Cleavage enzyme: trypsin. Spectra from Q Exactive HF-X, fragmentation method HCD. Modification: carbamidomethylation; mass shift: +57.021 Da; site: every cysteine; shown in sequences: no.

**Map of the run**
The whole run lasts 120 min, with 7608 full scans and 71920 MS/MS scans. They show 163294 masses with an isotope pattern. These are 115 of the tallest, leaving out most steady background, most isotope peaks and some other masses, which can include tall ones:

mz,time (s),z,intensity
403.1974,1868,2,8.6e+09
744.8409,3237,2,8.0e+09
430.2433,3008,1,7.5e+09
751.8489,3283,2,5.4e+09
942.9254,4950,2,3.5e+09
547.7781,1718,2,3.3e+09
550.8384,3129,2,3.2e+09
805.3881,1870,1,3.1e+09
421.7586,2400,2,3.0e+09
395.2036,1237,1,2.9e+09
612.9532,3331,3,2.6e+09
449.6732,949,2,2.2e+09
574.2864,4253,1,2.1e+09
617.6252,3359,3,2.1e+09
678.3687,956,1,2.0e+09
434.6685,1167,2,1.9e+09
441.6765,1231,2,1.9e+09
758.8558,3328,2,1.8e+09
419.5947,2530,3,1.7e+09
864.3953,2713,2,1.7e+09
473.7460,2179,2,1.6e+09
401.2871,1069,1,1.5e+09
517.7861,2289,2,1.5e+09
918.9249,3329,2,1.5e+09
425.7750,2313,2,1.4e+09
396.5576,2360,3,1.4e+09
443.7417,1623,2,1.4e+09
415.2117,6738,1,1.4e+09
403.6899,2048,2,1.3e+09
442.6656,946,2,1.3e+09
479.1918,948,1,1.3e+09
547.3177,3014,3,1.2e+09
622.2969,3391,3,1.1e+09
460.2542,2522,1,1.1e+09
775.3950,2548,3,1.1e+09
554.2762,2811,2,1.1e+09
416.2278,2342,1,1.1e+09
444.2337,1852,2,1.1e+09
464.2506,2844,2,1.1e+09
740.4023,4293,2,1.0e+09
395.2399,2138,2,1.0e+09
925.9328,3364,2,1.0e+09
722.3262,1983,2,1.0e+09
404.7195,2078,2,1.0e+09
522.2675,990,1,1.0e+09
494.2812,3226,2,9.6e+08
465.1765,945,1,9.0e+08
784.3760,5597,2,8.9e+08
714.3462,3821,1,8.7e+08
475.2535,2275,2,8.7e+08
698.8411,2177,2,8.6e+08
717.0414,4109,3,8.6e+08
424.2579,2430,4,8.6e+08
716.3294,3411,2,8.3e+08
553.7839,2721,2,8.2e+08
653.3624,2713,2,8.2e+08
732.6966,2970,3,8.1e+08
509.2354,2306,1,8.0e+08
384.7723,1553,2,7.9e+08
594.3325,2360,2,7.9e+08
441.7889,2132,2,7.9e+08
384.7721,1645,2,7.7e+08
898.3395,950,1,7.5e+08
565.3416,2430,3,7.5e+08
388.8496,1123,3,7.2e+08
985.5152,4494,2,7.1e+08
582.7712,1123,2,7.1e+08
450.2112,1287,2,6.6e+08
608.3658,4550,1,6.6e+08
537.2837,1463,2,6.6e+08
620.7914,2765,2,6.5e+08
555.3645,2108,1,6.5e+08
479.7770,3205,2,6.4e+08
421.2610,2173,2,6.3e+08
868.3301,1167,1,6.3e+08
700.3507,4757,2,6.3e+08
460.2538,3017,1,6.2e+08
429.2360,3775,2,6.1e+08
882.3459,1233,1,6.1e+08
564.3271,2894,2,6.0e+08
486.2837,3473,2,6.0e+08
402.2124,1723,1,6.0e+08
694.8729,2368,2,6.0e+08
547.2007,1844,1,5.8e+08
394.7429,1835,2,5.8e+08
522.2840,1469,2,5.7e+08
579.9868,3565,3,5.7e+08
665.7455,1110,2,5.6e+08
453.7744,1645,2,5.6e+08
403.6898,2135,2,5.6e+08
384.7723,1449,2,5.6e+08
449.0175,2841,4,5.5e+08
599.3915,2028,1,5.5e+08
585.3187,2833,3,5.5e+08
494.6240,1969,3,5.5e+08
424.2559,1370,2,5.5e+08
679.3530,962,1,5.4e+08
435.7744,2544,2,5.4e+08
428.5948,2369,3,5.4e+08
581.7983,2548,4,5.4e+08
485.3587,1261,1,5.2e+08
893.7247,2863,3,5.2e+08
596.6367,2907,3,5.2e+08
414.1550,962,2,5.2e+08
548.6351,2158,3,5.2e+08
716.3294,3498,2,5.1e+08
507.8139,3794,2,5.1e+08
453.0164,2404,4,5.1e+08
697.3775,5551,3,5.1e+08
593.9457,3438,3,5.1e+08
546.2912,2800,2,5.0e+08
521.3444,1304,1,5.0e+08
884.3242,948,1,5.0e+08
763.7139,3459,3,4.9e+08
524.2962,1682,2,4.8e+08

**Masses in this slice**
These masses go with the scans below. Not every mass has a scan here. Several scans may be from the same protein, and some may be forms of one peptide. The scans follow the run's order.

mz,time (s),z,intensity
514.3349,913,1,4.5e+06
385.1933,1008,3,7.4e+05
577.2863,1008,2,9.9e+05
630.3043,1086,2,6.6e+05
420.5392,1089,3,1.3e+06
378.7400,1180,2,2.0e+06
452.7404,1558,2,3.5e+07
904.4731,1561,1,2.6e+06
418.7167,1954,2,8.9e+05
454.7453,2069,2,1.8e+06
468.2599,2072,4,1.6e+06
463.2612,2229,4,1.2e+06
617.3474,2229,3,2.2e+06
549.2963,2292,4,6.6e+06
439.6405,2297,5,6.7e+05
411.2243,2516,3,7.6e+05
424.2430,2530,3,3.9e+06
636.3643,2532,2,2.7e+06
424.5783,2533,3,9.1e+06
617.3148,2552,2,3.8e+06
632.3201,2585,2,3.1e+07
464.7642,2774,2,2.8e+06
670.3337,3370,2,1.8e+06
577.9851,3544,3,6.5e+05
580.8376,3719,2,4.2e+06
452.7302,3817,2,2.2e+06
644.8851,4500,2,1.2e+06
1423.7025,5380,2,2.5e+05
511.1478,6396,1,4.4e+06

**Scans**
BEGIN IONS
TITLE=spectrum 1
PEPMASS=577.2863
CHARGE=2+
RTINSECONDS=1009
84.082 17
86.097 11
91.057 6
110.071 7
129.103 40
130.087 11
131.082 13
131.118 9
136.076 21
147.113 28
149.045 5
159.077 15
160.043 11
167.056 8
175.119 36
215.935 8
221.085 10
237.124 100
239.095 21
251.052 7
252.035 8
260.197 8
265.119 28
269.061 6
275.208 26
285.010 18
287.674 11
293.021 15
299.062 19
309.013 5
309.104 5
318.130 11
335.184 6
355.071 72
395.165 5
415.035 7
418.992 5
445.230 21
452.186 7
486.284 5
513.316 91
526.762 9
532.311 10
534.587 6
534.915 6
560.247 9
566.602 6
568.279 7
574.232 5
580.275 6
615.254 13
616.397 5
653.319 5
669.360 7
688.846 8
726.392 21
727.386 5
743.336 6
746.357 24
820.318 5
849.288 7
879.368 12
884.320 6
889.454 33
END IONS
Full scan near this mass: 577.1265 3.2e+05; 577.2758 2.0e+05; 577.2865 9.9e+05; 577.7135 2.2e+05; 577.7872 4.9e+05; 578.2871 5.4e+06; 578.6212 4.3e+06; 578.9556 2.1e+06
What each peak is:
147.113 → y1
275.208 → y2
532.311 → y5
335.184 → y6++
726.392 → y7
889.454 → y8
445.230 → y8++
526.762 → y9++
265.119 → b2
879.368 → b8
129.103 → y1-H2O
130.087 → y1-NH3
237.124 → a2
568.279 → precursor-H2O++
395.165 → HAAD internal
84.082 → imm(K-NH3)
110.071 → imm(H)
136.076 → imm(Y)
Potential peptides: {"TYYGHAADKK": "confident, 99%"}

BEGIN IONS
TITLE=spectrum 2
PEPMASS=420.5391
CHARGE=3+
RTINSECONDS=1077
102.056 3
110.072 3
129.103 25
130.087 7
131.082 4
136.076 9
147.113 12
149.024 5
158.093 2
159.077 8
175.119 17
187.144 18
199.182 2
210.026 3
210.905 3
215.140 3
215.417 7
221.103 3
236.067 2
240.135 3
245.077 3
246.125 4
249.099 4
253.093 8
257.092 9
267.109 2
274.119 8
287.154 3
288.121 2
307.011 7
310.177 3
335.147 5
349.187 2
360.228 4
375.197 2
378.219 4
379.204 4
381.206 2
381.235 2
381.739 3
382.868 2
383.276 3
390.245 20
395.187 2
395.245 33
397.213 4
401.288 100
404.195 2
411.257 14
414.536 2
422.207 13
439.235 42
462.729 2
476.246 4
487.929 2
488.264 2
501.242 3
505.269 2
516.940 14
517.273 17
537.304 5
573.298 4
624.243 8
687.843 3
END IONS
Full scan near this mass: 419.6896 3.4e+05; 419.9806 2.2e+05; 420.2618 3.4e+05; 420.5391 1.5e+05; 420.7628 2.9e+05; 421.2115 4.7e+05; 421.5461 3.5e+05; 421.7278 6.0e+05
What each peak is:
175.119 → y1
375.197 → y3
476.246 → y4
573.298 → y5
287.154 → y5++
267.109 → b2
158.093 → y1-NH3
249.099 → b2-H2O
102.056 → a1
414.536 → precursor-H2O+++
110.072 → imm(H)
136.076 → imm(Y)
Potential peptides: {"EHYEKPTAER": "probable, 90%"}

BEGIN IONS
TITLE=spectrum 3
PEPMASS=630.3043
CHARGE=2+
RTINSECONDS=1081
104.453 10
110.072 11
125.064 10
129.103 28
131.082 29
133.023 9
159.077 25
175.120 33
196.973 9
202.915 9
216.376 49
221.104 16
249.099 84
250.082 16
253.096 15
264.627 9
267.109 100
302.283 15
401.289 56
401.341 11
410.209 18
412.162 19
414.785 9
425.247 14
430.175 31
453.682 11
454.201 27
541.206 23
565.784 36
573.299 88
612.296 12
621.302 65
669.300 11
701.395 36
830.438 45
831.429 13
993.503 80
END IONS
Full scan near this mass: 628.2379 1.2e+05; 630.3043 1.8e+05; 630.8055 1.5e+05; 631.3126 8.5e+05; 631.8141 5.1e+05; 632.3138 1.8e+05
The same neutral mass as scan 2, at another charge and at about the same time. The peaks in common include that scan's b2, y1 and y5.
What each peak is:
175.120 → y1
573.299 → y5
701.395 → y6
830.438 → y7
993.503 → y8
565.784 → y9++
267.109 → b2
430.175 → b3
249.099 → b2-H2O
412.162 → b3-H2O
541.206 → b4-H2O
669.300 → b5-H2O
621.302 → precursor-H2O++
110.072 → imm(H)
Potential peptides: {"EHYEKPTAER": "confident, 99%"}

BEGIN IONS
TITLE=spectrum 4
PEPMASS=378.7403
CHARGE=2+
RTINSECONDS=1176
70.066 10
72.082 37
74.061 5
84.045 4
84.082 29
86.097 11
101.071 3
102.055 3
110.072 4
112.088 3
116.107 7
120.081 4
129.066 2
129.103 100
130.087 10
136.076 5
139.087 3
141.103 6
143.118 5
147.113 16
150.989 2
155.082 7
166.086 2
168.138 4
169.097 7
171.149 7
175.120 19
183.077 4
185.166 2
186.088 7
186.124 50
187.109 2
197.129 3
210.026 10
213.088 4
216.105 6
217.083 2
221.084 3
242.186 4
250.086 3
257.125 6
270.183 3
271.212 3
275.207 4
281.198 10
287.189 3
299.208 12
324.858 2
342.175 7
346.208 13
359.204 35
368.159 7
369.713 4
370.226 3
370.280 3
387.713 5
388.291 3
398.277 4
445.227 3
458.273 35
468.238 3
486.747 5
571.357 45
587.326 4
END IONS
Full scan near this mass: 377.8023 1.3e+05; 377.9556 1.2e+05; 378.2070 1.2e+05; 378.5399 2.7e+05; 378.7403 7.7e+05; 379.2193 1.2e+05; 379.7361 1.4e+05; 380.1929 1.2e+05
What each peak is:
175.120 → y1
359.204 → y3
458.273 → y4
571.357 → y5
186.124 → b2
299.208 → b3
398.277 → b4
342.175 → y3-NH3
169.097 → b2-NH3
281.198 → b3-H2O
271.212 → a3
370.280 → a4
370.226 → precursor-NH3++
197.129 → VP internal
242.186 → KI internal
70.066 → imm(P)
72.082 → imm(V)
84.082 → imm(K-NH3)
86.097 → imm(L/I)
112.088 → imm(R-NH3)
Potential peptides: {"GKIVPSR": "unlikely, 30%"}

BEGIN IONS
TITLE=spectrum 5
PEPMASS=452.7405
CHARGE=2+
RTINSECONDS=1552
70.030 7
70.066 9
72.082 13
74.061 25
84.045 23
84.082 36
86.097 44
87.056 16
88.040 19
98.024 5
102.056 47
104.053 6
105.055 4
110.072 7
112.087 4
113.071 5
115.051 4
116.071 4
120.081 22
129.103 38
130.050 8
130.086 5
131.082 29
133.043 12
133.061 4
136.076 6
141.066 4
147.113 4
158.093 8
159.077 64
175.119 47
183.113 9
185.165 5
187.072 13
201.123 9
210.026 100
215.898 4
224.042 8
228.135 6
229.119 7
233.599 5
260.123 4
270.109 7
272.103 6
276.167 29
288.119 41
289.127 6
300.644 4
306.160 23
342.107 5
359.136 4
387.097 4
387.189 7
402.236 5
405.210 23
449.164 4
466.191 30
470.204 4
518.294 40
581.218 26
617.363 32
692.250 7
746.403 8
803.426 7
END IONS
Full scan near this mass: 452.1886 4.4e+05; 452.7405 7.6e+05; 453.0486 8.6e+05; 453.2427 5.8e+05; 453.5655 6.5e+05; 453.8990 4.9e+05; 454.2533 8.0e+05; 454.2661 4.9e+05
What each peak is:
175.119 → y1
276.167 → y2
405.210 → y3
518.294 → y4
617.363 → y5
746.403 → y6
803.426 → y7
159.077 → b2
288.119 → b3
387.189 → b4
158.093 → y1-NH3
141.066 → b2-H2O
270.109 → b3-H2O
74.061 → a1
131.082 → a2
260.123 → a3
187.072 → GE internal
201.123 → EV-CO internal
229.119 → EV internal
72.082 → imm(V)
84.045 → imm(E-H2O)
86.097 → imm(L/I)
102.056 → imm(E)
112.087 → imm(R-NH3)
Potential peptides: {"TGEVIETR": "confident, 99%"}

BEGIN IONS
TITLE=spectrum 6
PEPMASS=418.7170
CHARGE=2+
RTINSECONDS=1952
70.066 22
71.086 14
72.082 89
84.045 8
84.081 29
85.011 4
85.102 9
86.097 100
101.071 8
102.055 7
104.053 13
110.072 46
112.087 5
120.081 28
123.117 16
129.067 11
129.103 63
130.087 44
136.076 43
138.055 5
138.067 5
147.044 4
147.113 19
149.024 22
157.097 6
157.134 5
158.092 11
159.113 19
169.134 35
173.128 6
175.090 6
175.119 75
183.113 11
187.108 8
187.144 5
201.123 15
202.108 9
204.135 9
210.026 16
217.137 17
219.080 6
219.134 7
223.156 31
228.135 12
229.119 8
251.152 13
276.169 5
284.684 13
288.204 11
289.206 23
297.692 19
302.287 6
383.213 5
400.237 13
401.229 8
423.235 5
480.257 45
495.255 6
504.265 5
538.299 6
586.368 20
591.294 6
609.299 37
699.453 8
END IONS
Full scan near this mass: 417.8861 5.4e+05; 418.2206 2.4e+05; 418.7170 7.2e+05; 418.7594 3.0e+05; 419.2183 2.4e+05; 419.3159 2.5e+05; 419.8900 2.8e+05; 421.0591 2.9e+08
What each peak is:
175.119 → y1
276.169 → y2
423.235 → y3
480.257 → y4
609.299 → y5
129.067 → b2
228.135 → b3
158.092 → y1-NH3
591.294 → y5-H2O
101.071 → a2
72.082 → imm(V)
84.045 → imm(E-H2O)
102.055 → imm(E)
112.087 → imm(R-NH3)
120.081 → imm(F)
Potential peptides: {"AGVEGFTR": "confident, 99%"}

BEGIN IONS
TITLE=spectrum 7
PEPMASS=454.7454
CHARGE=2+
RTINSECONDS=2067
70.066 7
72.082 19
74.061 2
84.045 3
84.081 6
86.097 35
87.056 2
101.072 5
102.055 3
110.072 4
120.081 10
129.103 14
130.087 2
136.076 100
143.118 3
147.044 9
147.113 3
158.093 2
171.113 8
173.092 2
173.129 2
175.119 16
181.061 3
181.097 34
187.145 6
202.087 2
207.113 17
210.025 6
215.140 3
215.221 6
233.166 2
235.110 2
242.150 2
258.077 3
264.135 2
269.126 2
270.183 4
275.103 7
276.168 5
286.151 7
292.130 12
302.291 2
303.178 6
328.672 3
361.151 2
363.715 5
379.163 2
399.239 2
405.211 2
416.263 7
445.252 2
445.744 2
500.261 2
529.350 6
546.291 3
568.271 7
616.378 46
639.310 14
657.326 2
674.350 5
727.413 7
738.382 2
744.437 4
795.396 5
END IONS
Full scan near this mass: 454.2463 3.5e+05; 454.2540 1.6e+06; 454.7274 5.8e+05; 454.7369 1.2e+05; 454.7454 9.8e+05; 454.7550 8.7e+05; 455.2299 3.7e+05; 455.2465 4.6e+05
What each peak is:
175.119 → y1
276.168 → y2
405.211 → y3
568.271 → y4
639.310 → y5
738.382 → y6
795.396 → y7
171.113 → b2
270.183 → b3
158.093 → y1-NH3
143.118 → a2
445.744 → precursor-H2O++
207.113 → AY-CO internal
235.110 → AY internal
72.082 → imm(V)
74.061 → imm(T)
84.045 → imm(E-H2O)
86.097 → imm(L/I)
102.055 → imm(E)
136.076 → imm(Y)
Potential peptides: {"LGVAYETR": "confident, 99%"}
Further peaks fit a co-eluting peptide: YQSLIQR, 2+, precursor 454.25. Ions: b2 292.130, y2 303.178, b3 379.163, y3 416.263, y4 529.350, y5 616.378, y6 744.437

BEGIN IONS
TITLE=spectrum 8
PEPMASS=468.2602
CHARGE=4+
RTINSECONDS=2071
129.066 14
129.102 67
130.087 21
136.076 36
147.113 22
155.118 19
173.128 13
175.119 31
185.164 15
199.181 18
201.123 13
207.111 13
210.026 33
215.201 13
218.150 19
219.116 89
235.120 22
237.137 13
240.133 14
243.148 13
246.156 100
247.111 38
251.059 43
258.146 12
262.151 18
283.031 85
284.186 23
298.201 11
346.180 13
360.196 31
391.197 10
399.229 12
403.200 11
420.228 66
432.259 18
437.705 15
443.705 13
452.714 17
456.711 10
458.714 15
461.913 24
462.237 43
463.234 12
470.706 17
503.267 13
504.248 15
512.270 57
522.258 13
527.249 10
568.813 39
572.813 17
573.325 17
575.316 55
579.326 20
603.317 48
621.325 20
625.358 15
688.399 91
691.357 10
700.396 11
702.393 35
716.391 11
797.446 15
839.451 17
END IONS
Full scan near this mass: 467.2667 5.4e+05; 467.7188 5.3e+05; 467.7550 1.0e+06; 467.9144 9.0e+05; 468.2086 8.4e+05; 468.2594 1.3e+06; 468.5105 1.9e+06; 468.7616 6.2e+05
What each peak is:
175.119 → y1
246.156 → y2
603.317 → y5
702.393 → y6
839.451 → y7
420.228 → y7++
512.270 → y9++
568.813 → y10++
625.358 → y11++
258.146 → b2
522.258 → b4
621.325 → b5
503.267 → y9-H2O++
240.133 → b2-H2O
403.200 → b3-H2O
504.248 → b4-H2O
716.391 → b6-H2O
691.357 → PHVNKD internal
136.076 → imm(Y)
Potential peptides: {"EKYTVLISPHVNKDAR": "confident, 99%"}

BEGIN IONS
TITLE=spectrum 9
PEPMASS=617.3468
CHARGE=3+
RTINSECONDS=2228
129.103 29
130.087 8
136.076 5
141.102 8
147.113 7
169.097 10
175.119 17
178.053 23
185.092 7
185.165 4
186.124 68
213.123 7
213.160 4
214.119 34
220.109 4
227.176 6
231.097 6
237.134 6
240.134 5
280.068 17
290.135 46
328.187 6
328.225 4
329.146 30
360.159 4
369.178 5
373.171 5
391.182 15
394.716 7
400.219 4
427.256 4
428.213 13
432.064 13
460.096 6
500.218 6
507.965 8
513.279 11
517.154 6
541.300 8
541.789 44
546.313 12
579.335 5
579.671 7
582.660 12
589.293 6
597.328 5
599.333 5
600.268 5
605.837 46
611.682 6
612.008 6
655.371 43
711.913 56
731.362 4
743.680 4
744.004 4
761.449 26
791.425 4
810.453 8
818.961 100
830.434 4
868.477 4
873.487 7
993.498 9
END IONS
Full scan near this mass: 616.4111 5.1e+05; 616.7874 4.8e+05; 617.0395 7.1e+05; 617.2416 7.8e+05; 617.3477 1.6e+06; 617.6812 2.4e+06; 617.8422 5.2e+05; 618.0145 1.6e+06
What each peak is:
175.119 → y1
513.279 → y10++
541.789 → y11++
605.837 → y12++
655.371 → y13++
711.913 → y14++
761.449 → y15++
507.965 → y15+++
818.961 → y16++
546.313 → y16+++
579.335 → y17+++
214.119 → b2
329.146 → b3
428.213 → b4
541.300 → b5
597.328 → y12-NH3++
810.453 → y16-NH3++
186.124 → a2
400.219 → a4
185.165 → VL-CO internal
213.160 → VL internal
328.187 → DVL internal
427.256 → VDVL internal
579.671 → y17+++ M+1
Potential peptides: {"NVDVLVKGPGPGRESAVR": "confident, 99%"}

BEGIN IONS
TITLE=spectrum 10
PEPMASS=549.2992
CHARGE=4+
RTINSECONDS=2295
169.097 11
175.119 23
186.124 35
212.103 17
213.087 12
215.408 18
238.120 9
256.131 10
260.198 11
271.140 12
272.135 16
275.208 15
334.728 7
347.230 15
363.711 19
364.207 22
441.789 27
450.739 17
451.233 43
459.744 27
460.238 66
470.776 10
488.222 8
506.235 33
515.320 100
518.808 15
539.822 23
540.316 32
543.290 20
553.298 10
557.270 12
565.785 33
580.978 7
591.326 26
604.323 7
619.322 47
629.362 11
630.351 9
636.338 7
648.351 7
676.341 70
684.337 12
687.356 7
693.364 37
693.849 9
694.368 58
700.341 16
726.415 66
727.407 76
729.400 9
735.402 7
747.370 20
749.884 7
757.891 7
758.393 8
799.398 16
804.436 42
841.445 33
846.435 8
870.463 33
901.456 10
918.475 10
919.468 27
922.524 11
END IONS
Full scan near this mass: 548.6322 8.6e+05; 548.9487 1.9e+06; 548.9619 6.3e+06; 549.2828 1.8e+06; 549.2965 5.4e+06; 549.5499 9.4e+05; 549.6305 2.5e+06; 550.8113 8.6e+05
What each peak is:
175.119 → y1
565.785 → y8++
757.891 → y12++
870.463 → y14++
604.323 → y15+++
694.368 → y18+++
557.270 → y8-NH3++
735.402 → b14-NH3++
758.393 → y12++ M+1
Potential peptides: {"IGVNAPKDVAVHREEIYQR": "probable, 90%"}
Further peaks fit a co-eluting peptide: FGKVEDAVVM[Oxidation]YDKK, 3+, precursor 548.95. Ions: y2 275.208, y4 553.298, b7 747.370, y6 799.398, b8 846.435

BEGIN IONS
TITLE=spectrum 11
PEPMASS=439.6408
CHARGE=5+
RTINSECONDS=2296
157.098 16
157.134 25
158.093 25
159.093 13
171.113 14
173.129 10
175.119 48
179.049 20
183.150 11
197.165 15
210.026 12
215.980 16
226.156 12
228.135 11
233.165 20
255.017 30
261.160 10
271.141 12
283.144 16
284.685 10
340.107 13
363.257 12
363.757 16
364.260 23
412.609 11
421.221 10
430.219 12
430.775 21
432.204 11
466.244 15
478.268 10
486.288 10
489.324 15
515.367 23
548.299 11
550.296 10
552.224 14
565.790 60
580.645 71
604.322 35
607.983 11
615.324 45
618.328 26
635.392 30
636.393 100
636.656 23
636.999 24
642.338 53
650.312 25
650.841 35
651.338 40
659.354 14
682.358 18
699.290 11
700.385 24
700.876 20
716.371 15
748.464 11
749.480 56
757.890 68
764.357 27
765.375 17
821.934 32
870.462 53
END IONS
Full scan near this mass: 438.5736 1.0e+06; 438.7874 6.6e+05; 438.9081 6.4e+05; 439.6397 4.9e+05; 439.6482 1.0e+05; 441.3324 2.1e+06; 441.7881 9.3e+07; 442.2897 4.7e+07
The same neutral mass as scan 10, in a different charge state and at about the same time. Shared peaks include scan 10's y1, y8++, y12++, y14++ and y15+++.
What each peak is:
175.119 → y1
466.244 → y3
565.790 → y8++
615.324 → y9++
650.841 → y10++
757.890 → y12++
821.934 → y13++
548.299 → y13+++
870.462 → y14++
580.645 → y14+++
604.322 → y15+++
642.338 → y16+++
171.113 → b2
158.093 → y1-NH3
271.141 → GVN internal
651.338 → y10++ M+1
Potential peptides: {"IGVNAPKDVAVHREEIYQR": "confident, 99%"}

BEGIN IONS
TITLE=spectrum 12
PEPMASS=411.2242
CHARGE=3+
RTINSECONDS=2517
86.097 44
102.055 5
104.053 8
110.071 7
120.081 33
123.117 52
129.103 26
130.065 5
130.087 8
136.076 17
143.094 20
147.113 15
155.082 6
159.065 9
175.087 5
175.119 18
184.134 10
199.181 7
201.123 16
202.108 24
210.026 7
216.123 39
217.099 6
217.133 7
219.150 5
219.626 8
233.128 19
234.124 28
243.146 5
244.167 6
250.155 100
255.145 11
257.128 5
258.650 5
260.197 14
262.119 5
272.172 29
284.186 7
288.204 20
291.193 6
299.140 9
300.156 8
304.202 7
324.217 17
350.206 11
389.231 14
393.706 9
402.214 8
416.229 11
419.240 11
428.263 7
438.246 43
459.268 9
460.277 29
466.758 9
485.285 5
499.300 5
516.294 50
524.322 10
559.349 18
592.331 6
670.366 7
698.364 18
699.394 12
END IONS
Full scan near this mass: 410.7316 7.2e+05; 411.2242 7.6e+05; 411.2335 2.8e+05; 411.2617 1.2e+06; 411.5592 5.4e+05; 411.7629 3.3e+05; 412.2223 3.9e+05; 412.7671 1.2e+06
What each peak is:
175.119 → y1
272.172 → y2
419.240 → y3
516.294 → y4
258.650 → y4++
466.758 → y7++
300.156 → b3
255.145 → y2-NH3
402.214 → y3-NH3
438.246 → b4-H2O
219.626 → b4-H2O++
698.364 → b6-H2O
102.055 → a1
120.081 → imm(F)
136.076 → imm(Y)
Potential peptides: {"EAVRPYPFPR": "confident, 99%"}

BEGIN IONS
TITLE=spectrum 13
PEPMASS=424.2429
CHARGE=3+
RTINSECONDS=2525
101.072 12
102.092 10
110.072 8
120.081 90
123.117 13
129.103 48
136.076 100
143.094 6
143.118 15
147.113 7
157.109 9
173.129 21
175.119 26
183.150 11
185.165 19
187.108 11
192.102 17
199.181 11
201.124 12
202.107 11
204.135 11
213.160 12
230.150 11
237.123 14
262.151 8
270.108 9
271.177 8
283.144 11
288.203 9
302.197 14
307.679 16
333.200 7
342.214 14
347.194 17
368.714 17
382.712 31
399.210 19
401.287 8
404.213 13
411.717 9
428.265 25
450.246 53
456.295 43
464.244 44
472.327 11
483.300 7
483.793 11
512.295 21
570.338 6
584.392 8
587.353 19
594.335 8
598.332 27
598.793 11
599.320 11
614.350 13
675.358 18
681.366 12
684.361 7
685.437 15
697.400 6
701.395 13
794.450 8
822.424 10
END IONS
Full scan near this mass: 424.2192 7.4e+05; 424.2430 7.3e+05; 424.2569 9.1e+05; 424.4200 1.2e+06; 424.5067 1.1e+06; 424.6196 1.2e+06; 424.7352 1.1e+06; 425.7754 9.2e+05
What each peak is:
147.113 → y1
594.335 → y5
681.366 → y6
794.450 → y7
129.103 → y1-H2O
342.214 → y3-H2O
237.123 → a2
110.072 → imm(H)
136.076 → imm(Y)
Potential peptides: {"YTVLISPHVNK": "probable, 90%"}
Further peaks fit a co-eluting peptide: VLRDNIQGITKPAIR, 4+, precursor 424.26. Ions: y1 175.119, b2 213.160, y2 288.203, y4 456.295, y5 584.392, b5 598.332, y6 685.437

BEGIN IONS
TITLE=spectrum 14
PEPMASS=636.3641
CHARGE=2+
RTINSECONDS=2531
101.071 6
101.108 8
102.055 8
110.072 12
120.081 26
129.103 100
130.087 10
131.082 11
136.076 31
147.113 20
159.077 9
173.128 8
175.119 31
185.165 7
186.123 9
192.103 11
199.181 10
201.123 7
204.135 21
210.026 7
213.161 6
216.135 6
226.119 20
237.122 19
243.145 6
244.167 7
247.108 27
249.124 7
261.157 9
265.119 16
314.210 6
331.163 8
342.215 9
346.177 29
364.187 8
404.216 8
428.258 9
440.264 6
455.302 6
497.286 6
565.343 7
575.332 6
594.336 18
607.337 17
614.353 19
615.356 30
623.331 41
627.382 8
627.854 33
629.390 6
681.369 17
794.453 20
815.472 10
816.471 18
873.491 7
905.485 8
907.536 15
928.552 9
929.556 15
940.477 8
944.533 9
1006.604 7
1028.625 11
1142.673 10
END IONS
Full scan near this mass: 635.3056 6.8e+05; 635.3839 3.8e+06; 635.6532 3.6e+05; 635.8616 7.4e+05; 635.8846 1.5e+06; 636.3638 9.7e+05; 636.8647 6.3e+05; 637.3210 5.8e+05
What each peak is:
147.113 → y1
261.157 → y2
497.286 → y4
594.336 → y5
681.369 → y6
794.453 → y7
907.536 → y8
1006.604 → y9
265.119 → b2
364.187 → b3
129.103 → y1-H2O
130.087 → y1-NH3
243.145 → y2-H2O
342.215 → y3-H2O
247.108 → b2-H2O
346.177 → b3-H2O
237.122 → a2
314.210 → TVL internal
101.108 → imm(K)
110.072 → imm(H)
136.076 → imm(Y)
Potential peptides: {"YTVLISPHVNK picked at isotope +1": "confident, 99%"}

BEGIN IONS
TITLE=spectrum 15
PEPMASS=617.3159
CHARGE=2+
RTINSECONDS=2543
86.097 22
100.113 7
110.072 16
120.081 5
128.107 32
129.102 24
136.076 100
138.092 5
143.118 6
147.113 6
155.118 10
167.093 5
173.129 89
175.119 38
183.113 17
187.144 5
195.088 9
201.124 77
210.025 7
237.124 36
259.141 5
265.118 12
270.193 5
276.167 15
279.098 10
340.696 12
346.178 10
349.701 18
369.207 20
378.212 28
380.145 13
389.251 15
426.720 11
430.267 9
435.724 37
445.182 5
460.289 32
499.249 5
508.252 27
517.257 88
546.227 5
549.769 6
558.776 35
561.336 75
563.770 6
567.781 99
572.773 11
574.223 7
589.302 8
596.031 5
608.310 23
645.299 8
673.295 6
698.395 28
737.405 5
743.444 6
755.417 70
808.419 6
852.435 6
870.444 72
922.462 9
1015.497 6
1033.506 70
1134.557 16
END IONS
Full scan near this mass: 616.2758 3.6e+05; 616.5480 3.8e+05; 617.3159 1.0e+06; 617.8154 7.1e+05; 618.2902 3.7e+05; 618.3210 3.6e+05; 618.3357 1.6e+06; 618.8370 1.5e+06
What each peak is:
175.119 → y1
276.167 → y2
389.251 → y3
460.289 → y4
561.336 → y5
698.395 → y6
349.701 → y6++
755.417 → y7
378.212 → y7++
870.444 → y8
435.724 → y8++
1033.506 → y9
517.257 → y9++
1134.557 → y10
567.781 → y10++
201.124 → b2
673.295 → b6
259.141 → y2-NH3
340.696 → y6-H2O++
737.405 → y7-H2O
369.207 → y7-H2O++
852.435 → y8-H2O
426.720 → y8-H2O++
1015.497 → y9-H2O
508.252 → y9-H2O++
558.776 → y10-H2O++
183.113 → b2-H2O
346.178 → b3-H2O
173.129 → a2
645.299 → a6
608.310 → precursor-H2O++
167.093 → GH-CO internal
195.088 → GH internal
237.124 → TY-CO internal
265.118 → TY internal
279.098 → YD internal
380.145 → TYD internal
86.097 → imm(L/I)
110.072 → imm(H)
136.076 → imm(Y)
Potential peptides: {"VTYDGHTALTR": "confident, 99%"}

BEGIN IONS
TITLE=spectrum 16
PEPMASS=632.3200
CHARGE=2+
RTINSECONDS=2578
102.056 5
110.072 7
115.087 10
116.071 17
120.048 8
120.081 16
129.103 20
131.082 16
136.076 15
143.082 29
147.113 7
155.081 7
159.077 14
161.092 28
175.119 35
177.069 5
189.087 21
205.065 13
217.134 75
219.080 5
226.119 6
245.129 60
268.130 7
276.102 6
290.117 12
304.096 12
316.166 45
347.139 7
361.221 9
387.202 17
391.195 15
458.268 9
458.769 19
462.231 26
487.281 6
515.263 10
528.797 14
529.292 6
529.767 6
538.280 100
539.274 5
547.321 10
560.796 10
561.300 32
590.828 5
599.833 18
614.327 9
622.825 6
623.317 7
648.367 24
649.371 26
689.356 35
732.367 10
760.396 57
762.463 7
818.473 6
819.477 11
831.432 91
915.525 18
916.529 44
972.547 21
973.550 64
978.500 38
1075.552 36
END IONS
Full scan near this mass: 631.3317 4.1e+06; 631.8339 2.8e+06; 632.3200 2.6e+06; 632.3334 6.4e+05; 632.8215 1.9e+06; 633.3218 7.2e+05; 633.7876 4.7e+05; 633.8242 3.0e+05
What each peak is:
175.119 → y1
391.195 → y3
462.231 → y4
561.300 → y5
689.356 → y6
760.396 → y7
831.432 → y8
978.500 → y9
1075.552 → y10
538.280 → y10++
189.087 → b2
529.767 → y10-NH3++
268.130 → b3-H2O
161.092 → a2
623.317 → precursor-H2O++
131.082 → AS-CO internal
159.077 → AS internal
217.134 → PF-CO internal
245.129 → PF internal
316.166 → PFA internal
387.202 → PFAA internal
515.263 → PFAAQ internal
614.327 → PFAAQV internal
102.056 → imm(E)
120.081 → imm(F)
Potential peptides: {"STPFAAQVASER": "confident, 99%"}
Further peaks fit a co-eluting peptide: AAM[Oxidation]GPGLTSVSVR, 2+, precursor 631.33. Ions: b2 143.082, b3 290.117, b4 347.139, y3 361.221, y5 547.321, y6 648.367, y8 818.473, y9 915.525, y10 972.547

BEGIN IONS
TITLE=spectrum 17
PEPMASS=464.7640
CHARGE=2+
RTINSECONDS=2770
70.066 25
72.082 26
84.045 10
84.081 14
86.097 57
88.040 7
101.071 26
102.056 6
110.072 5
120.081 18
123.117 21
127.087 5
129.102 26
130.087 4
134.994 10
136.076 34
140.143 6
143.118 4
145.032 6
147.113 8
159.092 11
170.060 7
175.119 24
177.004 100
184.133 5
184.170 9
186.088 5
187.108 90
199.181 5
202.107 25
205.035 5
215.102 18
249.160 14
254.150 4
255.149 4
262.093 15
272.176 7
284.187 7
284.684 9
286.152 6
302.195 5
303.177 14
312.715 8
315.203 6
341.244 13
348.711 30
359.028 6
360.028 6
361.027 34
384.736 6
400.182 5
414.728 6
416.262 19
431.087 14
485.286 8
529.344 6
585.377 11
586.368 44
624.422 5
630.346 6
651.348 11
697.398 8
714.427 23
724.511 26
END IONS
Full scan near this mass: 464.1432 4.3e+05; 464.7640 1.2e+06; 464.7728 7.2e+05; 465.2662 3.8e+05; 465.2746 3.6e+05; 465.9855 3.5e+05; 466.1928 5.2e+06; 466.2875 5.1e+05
What each peak is:
175.119 → y1
303.177 → y2
416.262 → y3
529.344 → y4
586.368 → y5
714.427 → y6
215.102 → b2
400.182 → b4
286.152 → y2-NH3
697.398 → y6-NH3
88.040 → a1
187.108 → a2
72.082 → imm(V)
84.045 → imm(Q-NH3)
86.097 → imm(L/I)
101.071 → imm(Q)
Potential peptides: {"DVQGILQR": "confident, 99%"}

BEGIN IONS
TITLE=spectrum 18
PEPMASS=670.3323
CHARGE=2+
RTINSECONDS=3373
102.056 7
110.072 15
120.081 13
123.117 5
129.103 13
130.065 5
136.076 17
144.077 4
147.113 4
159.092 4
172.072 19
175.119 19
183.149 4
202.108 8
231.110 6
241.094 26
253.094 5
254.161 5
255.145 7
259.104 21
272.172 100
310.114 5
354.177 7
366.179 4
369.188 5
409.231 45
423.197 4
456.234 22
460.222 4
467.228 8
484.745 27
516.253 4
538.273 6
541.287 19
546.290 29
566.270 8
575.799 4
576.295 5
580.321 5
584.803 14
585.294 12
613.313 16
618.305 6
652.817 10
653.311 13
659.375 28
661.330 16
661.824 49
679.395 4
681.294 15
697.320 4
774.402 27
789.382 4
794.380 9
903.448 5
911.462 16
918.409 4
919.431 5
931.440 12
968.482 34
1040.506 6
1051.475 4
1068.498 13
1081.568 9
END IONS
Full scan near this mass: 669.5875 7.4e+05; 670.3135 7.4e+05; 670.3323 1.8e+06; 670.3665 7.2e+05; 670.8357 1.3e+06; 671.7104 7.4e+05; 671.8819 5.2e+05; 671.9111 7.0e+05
What each peak is:
175.119 → y1
272.172 → y2
409.231 → y3
546.290 → y4
659.375 → y5
774.402 → y6
911.462 → y7
456.234 → y7++
968.482 → y8
484.745 → y8++
1081.568 → y9
541.287 → y9++
584.803 → y10++
613.313 → y11++
172.072 → b2
259.104 → b3
566.270 → b6
681.294 → b7
794.380 → b8
931.440 → b9
1068.498 → b10
254.161 → y2-H2O
255.145 → y2-NH3
575.799 → y10-H2O++
576.295 → y10-NH3++
241.094 → b3-H2O
354.177 → b4-H2O
1051.475 → b10-NH3
144.077 → a2
231.110 → a3
538.273 → a6
903.448 → a9
1040.506 → a10
661.330 → precursor-H2O++
661.824 → precursor-NH3++
253.094 → HD internal
310.114 → GHD internal
366.179 → HDI internal
423.197 → LGHD internal
110.072 → imm(H)
Potential peptides: {"NGSLGHDIHHPR": "confident, 99%"}

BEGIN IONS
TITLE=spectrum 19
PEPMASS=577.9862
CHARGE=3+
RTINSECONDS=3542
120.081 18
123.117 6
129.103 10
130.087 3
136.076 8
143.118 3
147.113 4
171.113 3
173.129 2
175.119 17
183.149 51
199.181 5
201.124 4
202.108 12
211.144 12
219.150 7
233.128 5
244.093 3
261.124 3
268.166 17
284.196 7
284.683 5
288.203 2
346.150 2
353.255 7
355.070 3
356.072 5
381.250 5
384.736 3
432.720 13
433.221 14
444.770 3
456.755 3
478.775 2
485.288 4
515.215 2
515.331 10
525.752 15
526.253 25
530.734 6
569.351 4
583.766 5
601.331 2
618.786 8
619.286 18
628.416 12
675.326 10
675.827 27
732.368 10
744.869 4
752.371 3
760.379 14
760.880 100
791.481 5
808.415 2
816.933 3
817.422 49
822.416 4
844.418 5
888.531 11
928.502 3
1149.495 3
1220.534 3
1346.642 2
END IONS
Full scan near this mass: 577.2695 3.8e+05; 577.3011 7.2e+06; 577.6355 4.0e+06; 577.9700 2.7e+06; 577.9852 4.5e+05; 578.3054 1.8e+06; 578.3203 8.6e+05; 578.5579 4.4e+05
What each peak is:
175.119 → y1
288.203 → y2
515.331 → y4
628.416 → y5
791.481 → y6
888.531 → y7
444.770 → y7++
601.331 → b6
844.418 → b8
136.076 → imm(Y)
Potential peptides: {"SKGQSLQDPYLNILR": "probable, 90%"}

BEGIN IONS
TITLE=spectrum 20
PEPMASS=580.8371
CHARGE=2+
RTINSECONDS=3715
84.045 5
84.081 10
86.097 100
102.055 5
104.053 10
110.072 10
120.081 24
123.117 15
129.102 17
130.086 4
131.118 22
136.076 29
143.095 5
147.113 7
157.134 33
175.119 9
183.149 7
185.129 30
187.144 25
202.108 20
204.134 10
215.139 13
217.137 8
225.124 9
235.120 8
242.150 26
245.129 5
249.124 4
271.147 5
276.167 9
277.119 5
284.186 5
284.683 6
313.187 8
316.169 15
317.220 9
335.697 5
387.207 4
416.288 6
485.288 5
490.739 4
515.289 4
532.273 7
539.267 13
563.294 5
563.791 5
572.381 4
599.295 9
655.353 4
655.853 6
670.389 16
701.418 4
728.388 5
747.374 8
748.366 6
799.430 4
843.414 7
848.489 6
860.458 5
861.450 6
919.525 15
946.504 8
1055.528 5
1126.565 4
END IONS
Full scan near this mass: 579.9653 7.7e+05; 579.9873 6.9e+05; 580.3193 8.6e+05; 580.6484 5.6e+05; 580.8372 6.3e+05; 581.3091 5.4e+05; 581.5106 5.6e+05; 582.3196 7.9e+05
What each peak is:
147.113 → y1
204.134 → y2
317.220 → y3
416.288 → y4
572.381 → y6
701.418 → y7
848.489 → y8
919.525 → y9
242.150 → b2
313.187 → b3
129.102 → y1-H2O
130.086 → y1-NH3
515.289 → y10-H2O++
225.124 → b2-NH3
84.045 → imm(E-H2O)
84.081 → imm(K-NH3)
86.097 → imm(L/I)
102.055 → imm(E)
120.081 → imm(F)
Potential peptides: {"LQAFEGVVIGK": "confident, 99%"}

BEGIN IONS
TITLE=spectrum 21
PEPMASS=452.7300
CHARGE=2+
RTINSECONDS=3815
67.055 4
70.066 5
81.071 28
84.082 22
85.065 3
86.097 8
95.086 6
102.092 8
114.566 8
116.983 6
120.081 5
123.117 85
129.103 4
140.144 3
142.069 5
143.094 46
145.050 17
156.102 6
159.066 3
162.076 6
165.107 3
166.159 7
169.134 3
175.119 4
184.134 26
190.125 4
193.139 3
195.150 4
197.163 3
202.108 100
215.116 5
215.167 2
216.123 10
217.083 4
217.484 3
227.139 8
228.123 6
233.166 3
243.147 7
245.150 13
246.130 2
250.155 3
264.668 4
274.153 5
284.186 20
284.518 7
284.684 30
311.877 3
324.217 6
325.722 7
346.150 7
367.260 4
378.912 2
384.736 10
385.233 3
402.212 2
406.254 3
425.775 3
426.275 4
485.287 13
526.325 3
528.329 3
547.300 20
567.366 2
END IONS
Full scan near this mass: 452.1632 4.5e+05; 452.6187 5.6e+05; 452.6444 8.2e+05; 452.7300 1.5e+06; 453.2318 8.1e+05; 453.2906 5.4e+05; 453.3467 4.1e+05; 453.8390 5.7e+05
What each peak is: -
Potential peptides: unassigned

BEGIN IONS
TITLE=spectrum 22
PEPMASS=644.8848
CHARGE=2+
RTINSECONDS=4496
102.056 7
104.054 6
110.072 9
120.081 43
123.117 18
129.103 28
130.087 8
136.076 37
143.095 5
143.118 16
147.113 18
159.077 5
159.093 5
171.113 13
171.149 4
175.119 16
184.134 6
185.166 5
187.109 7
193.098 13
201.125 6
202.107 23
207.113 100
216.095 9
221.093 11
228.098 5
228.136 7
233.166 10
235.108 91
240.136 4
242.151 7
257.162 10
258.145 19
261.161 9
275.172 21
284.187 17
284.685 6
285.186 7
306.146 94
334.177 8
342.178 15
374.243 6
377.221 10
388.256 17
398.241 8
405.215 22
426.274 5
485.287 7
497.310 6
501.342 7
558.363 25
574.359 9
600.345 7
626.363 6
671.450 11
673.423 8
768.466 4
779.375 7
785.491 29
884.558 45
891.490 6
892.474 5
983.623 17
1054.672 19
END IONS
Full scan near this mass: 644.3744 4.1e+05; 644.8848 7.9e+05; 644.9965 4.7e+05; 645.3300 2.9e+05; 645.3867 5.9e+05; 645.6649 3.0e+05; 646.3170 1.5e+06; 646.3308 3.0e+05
What each peak is:
147.113 → y1
275.172 → y2
388.256 → y3
501.342 → y4
558.363 → y5
671.450 → y6
785.491 → y7
884.558 → y8
983.623 → y9
1054.672 → y10
235.108 → b2
306.146 → b3
405.215 → b4
129.103 → y1-H2O
130.087 → y1-NH3
257.162 → y2-H2O
258.145 → y2-NH3
768.466 → y7-NH3
207.113 → a2
377.221 → a4
143.118 → AV-CO internal
171.113 → AV internal
228.136 → NL internal
242.151 → IQ internal
334.177 → YAV internal
398.241 → NLGL internal
426.274 → VVNL internal
136.076 → imm(Y)
Potential peptides: {"AYAVVNLGLIQK": "confident, 99%"}

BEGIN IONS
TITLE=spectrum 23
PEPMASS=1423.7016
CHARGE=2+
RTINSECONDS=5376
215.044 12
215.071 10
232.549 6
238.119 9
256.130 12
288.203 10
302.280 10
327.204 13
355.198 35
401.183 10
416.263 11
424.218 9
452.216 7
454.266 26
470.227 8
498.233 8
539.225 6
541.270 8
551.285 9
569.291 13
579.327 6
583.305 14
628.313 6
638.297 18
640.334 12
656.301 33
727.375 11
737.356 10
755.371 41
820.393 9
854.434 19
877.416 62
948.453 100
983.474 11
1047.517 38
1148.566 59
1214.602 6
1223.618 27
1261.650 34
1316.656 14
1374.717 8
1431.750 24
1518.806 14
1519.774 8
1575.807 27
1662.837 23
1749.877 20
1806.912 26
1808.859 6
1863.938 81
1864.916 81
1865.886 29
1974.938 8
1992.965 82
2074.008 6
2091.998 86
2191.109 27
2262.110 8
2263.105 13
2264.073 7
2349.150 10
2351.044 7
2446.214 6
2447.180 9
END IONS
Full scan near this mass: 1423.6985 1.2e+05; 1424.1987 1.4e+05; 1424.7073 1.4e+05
What each peak is:
288.203 → y2
416.263 → y3
579.327 → y4
820.393 → y7
877.416 → y8
948.453 → y9
1047.517 → y10
1148.566 → y11
1261.650 → y12
1374.717 → y13
1431.750 → y14
1518.806 → y15
1575.807 → y16
1662.837 → y17
1749.877 → y18
1806.912 → y19
1863.938 → y20
1992.965 → y21
2091.998 → y22
2191.109 → y23
2262.110 → y24
2349.150 → y25
2446.214 → y26
1223.618 → y26++
1316.656 → y27++
401.183 → b3
498.233 → b4
656.301 → b6
755.371 → b7
854.434 → b8
983.474 → b9
1974.938 → y21-H2O
2074.008 → y22-H2O
1214.602 → y26-H2O++
638.297 → b6-H2O
737.356 → b7-H2O
727.375 → a7
238.119 → PSA-H2O internal
256.130 → PSA internal
355.198 → PSAV internal
454.266 → PSAVV internal
583.305 → PSAVVE internal
2263.105 → y24 M+1
Potential peptides: {"VDWPSAVVEGGSSGSGLLTVAGD[Dehydrated]GSYQLR": "likely, 65%", "VDWPSAVVEGGSSGSGLLTVAGDGS[Dehydrated]YQLR": "unlikely, 20%"}
The doubt is over which residue is modified.

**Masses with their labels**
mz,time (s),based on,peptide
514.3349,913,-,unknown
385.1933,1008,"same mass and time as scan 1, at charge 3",TYYGHAADKK
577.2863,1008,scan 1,TYYGHAADKK
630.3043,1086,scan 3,EHYEKPTAER
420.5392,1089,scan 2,EHYEKPTAER
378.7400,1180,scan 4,GKIVPSR (only a guess)
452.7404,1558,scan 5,TGEVIETR
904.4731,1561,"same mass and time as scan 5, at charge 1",TGEVIETR
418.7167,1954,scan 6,AGVEGFTR
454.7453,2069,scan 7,LGVAYETR
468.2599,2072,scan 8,EKYTVLISPHVNKDAR
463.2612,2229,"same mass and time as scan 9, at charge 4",NVDVLVKGPGPGRESAVR
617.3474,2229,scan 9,NVDVLVKGPGPGRESAVR
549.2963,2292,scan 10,IGVNAPKDVAVHREEIYQR
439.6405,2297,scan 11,IGVNAPKDVAVHREEIYQR
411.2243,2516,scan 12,EAVRPYPFPR
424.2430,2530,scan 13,YTVLISPHVNK
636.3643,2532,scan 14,YTVLISPHVNK picked at isotope +1
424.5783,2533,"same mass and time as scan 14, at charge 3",YTVLISPHVNK picked at isotope +1
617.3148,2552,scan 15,VTYDGHTALTR
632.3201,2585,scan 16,STPFAAQVASER
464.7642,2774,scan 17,DVQGILQR
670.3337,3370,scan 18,NGSLGHDIHHPR
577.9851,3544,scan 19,SKGQSLQDPYLNILR
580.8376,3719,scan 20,LQAFEGVVIGK
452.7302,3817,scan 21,unknown
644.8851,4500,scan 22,AYAVVNLGLIQK
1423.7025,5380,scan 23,VDWPSAVVEGGSSGSGLLTVAGD[Dehydrated]GSYQLR (site uncertain)
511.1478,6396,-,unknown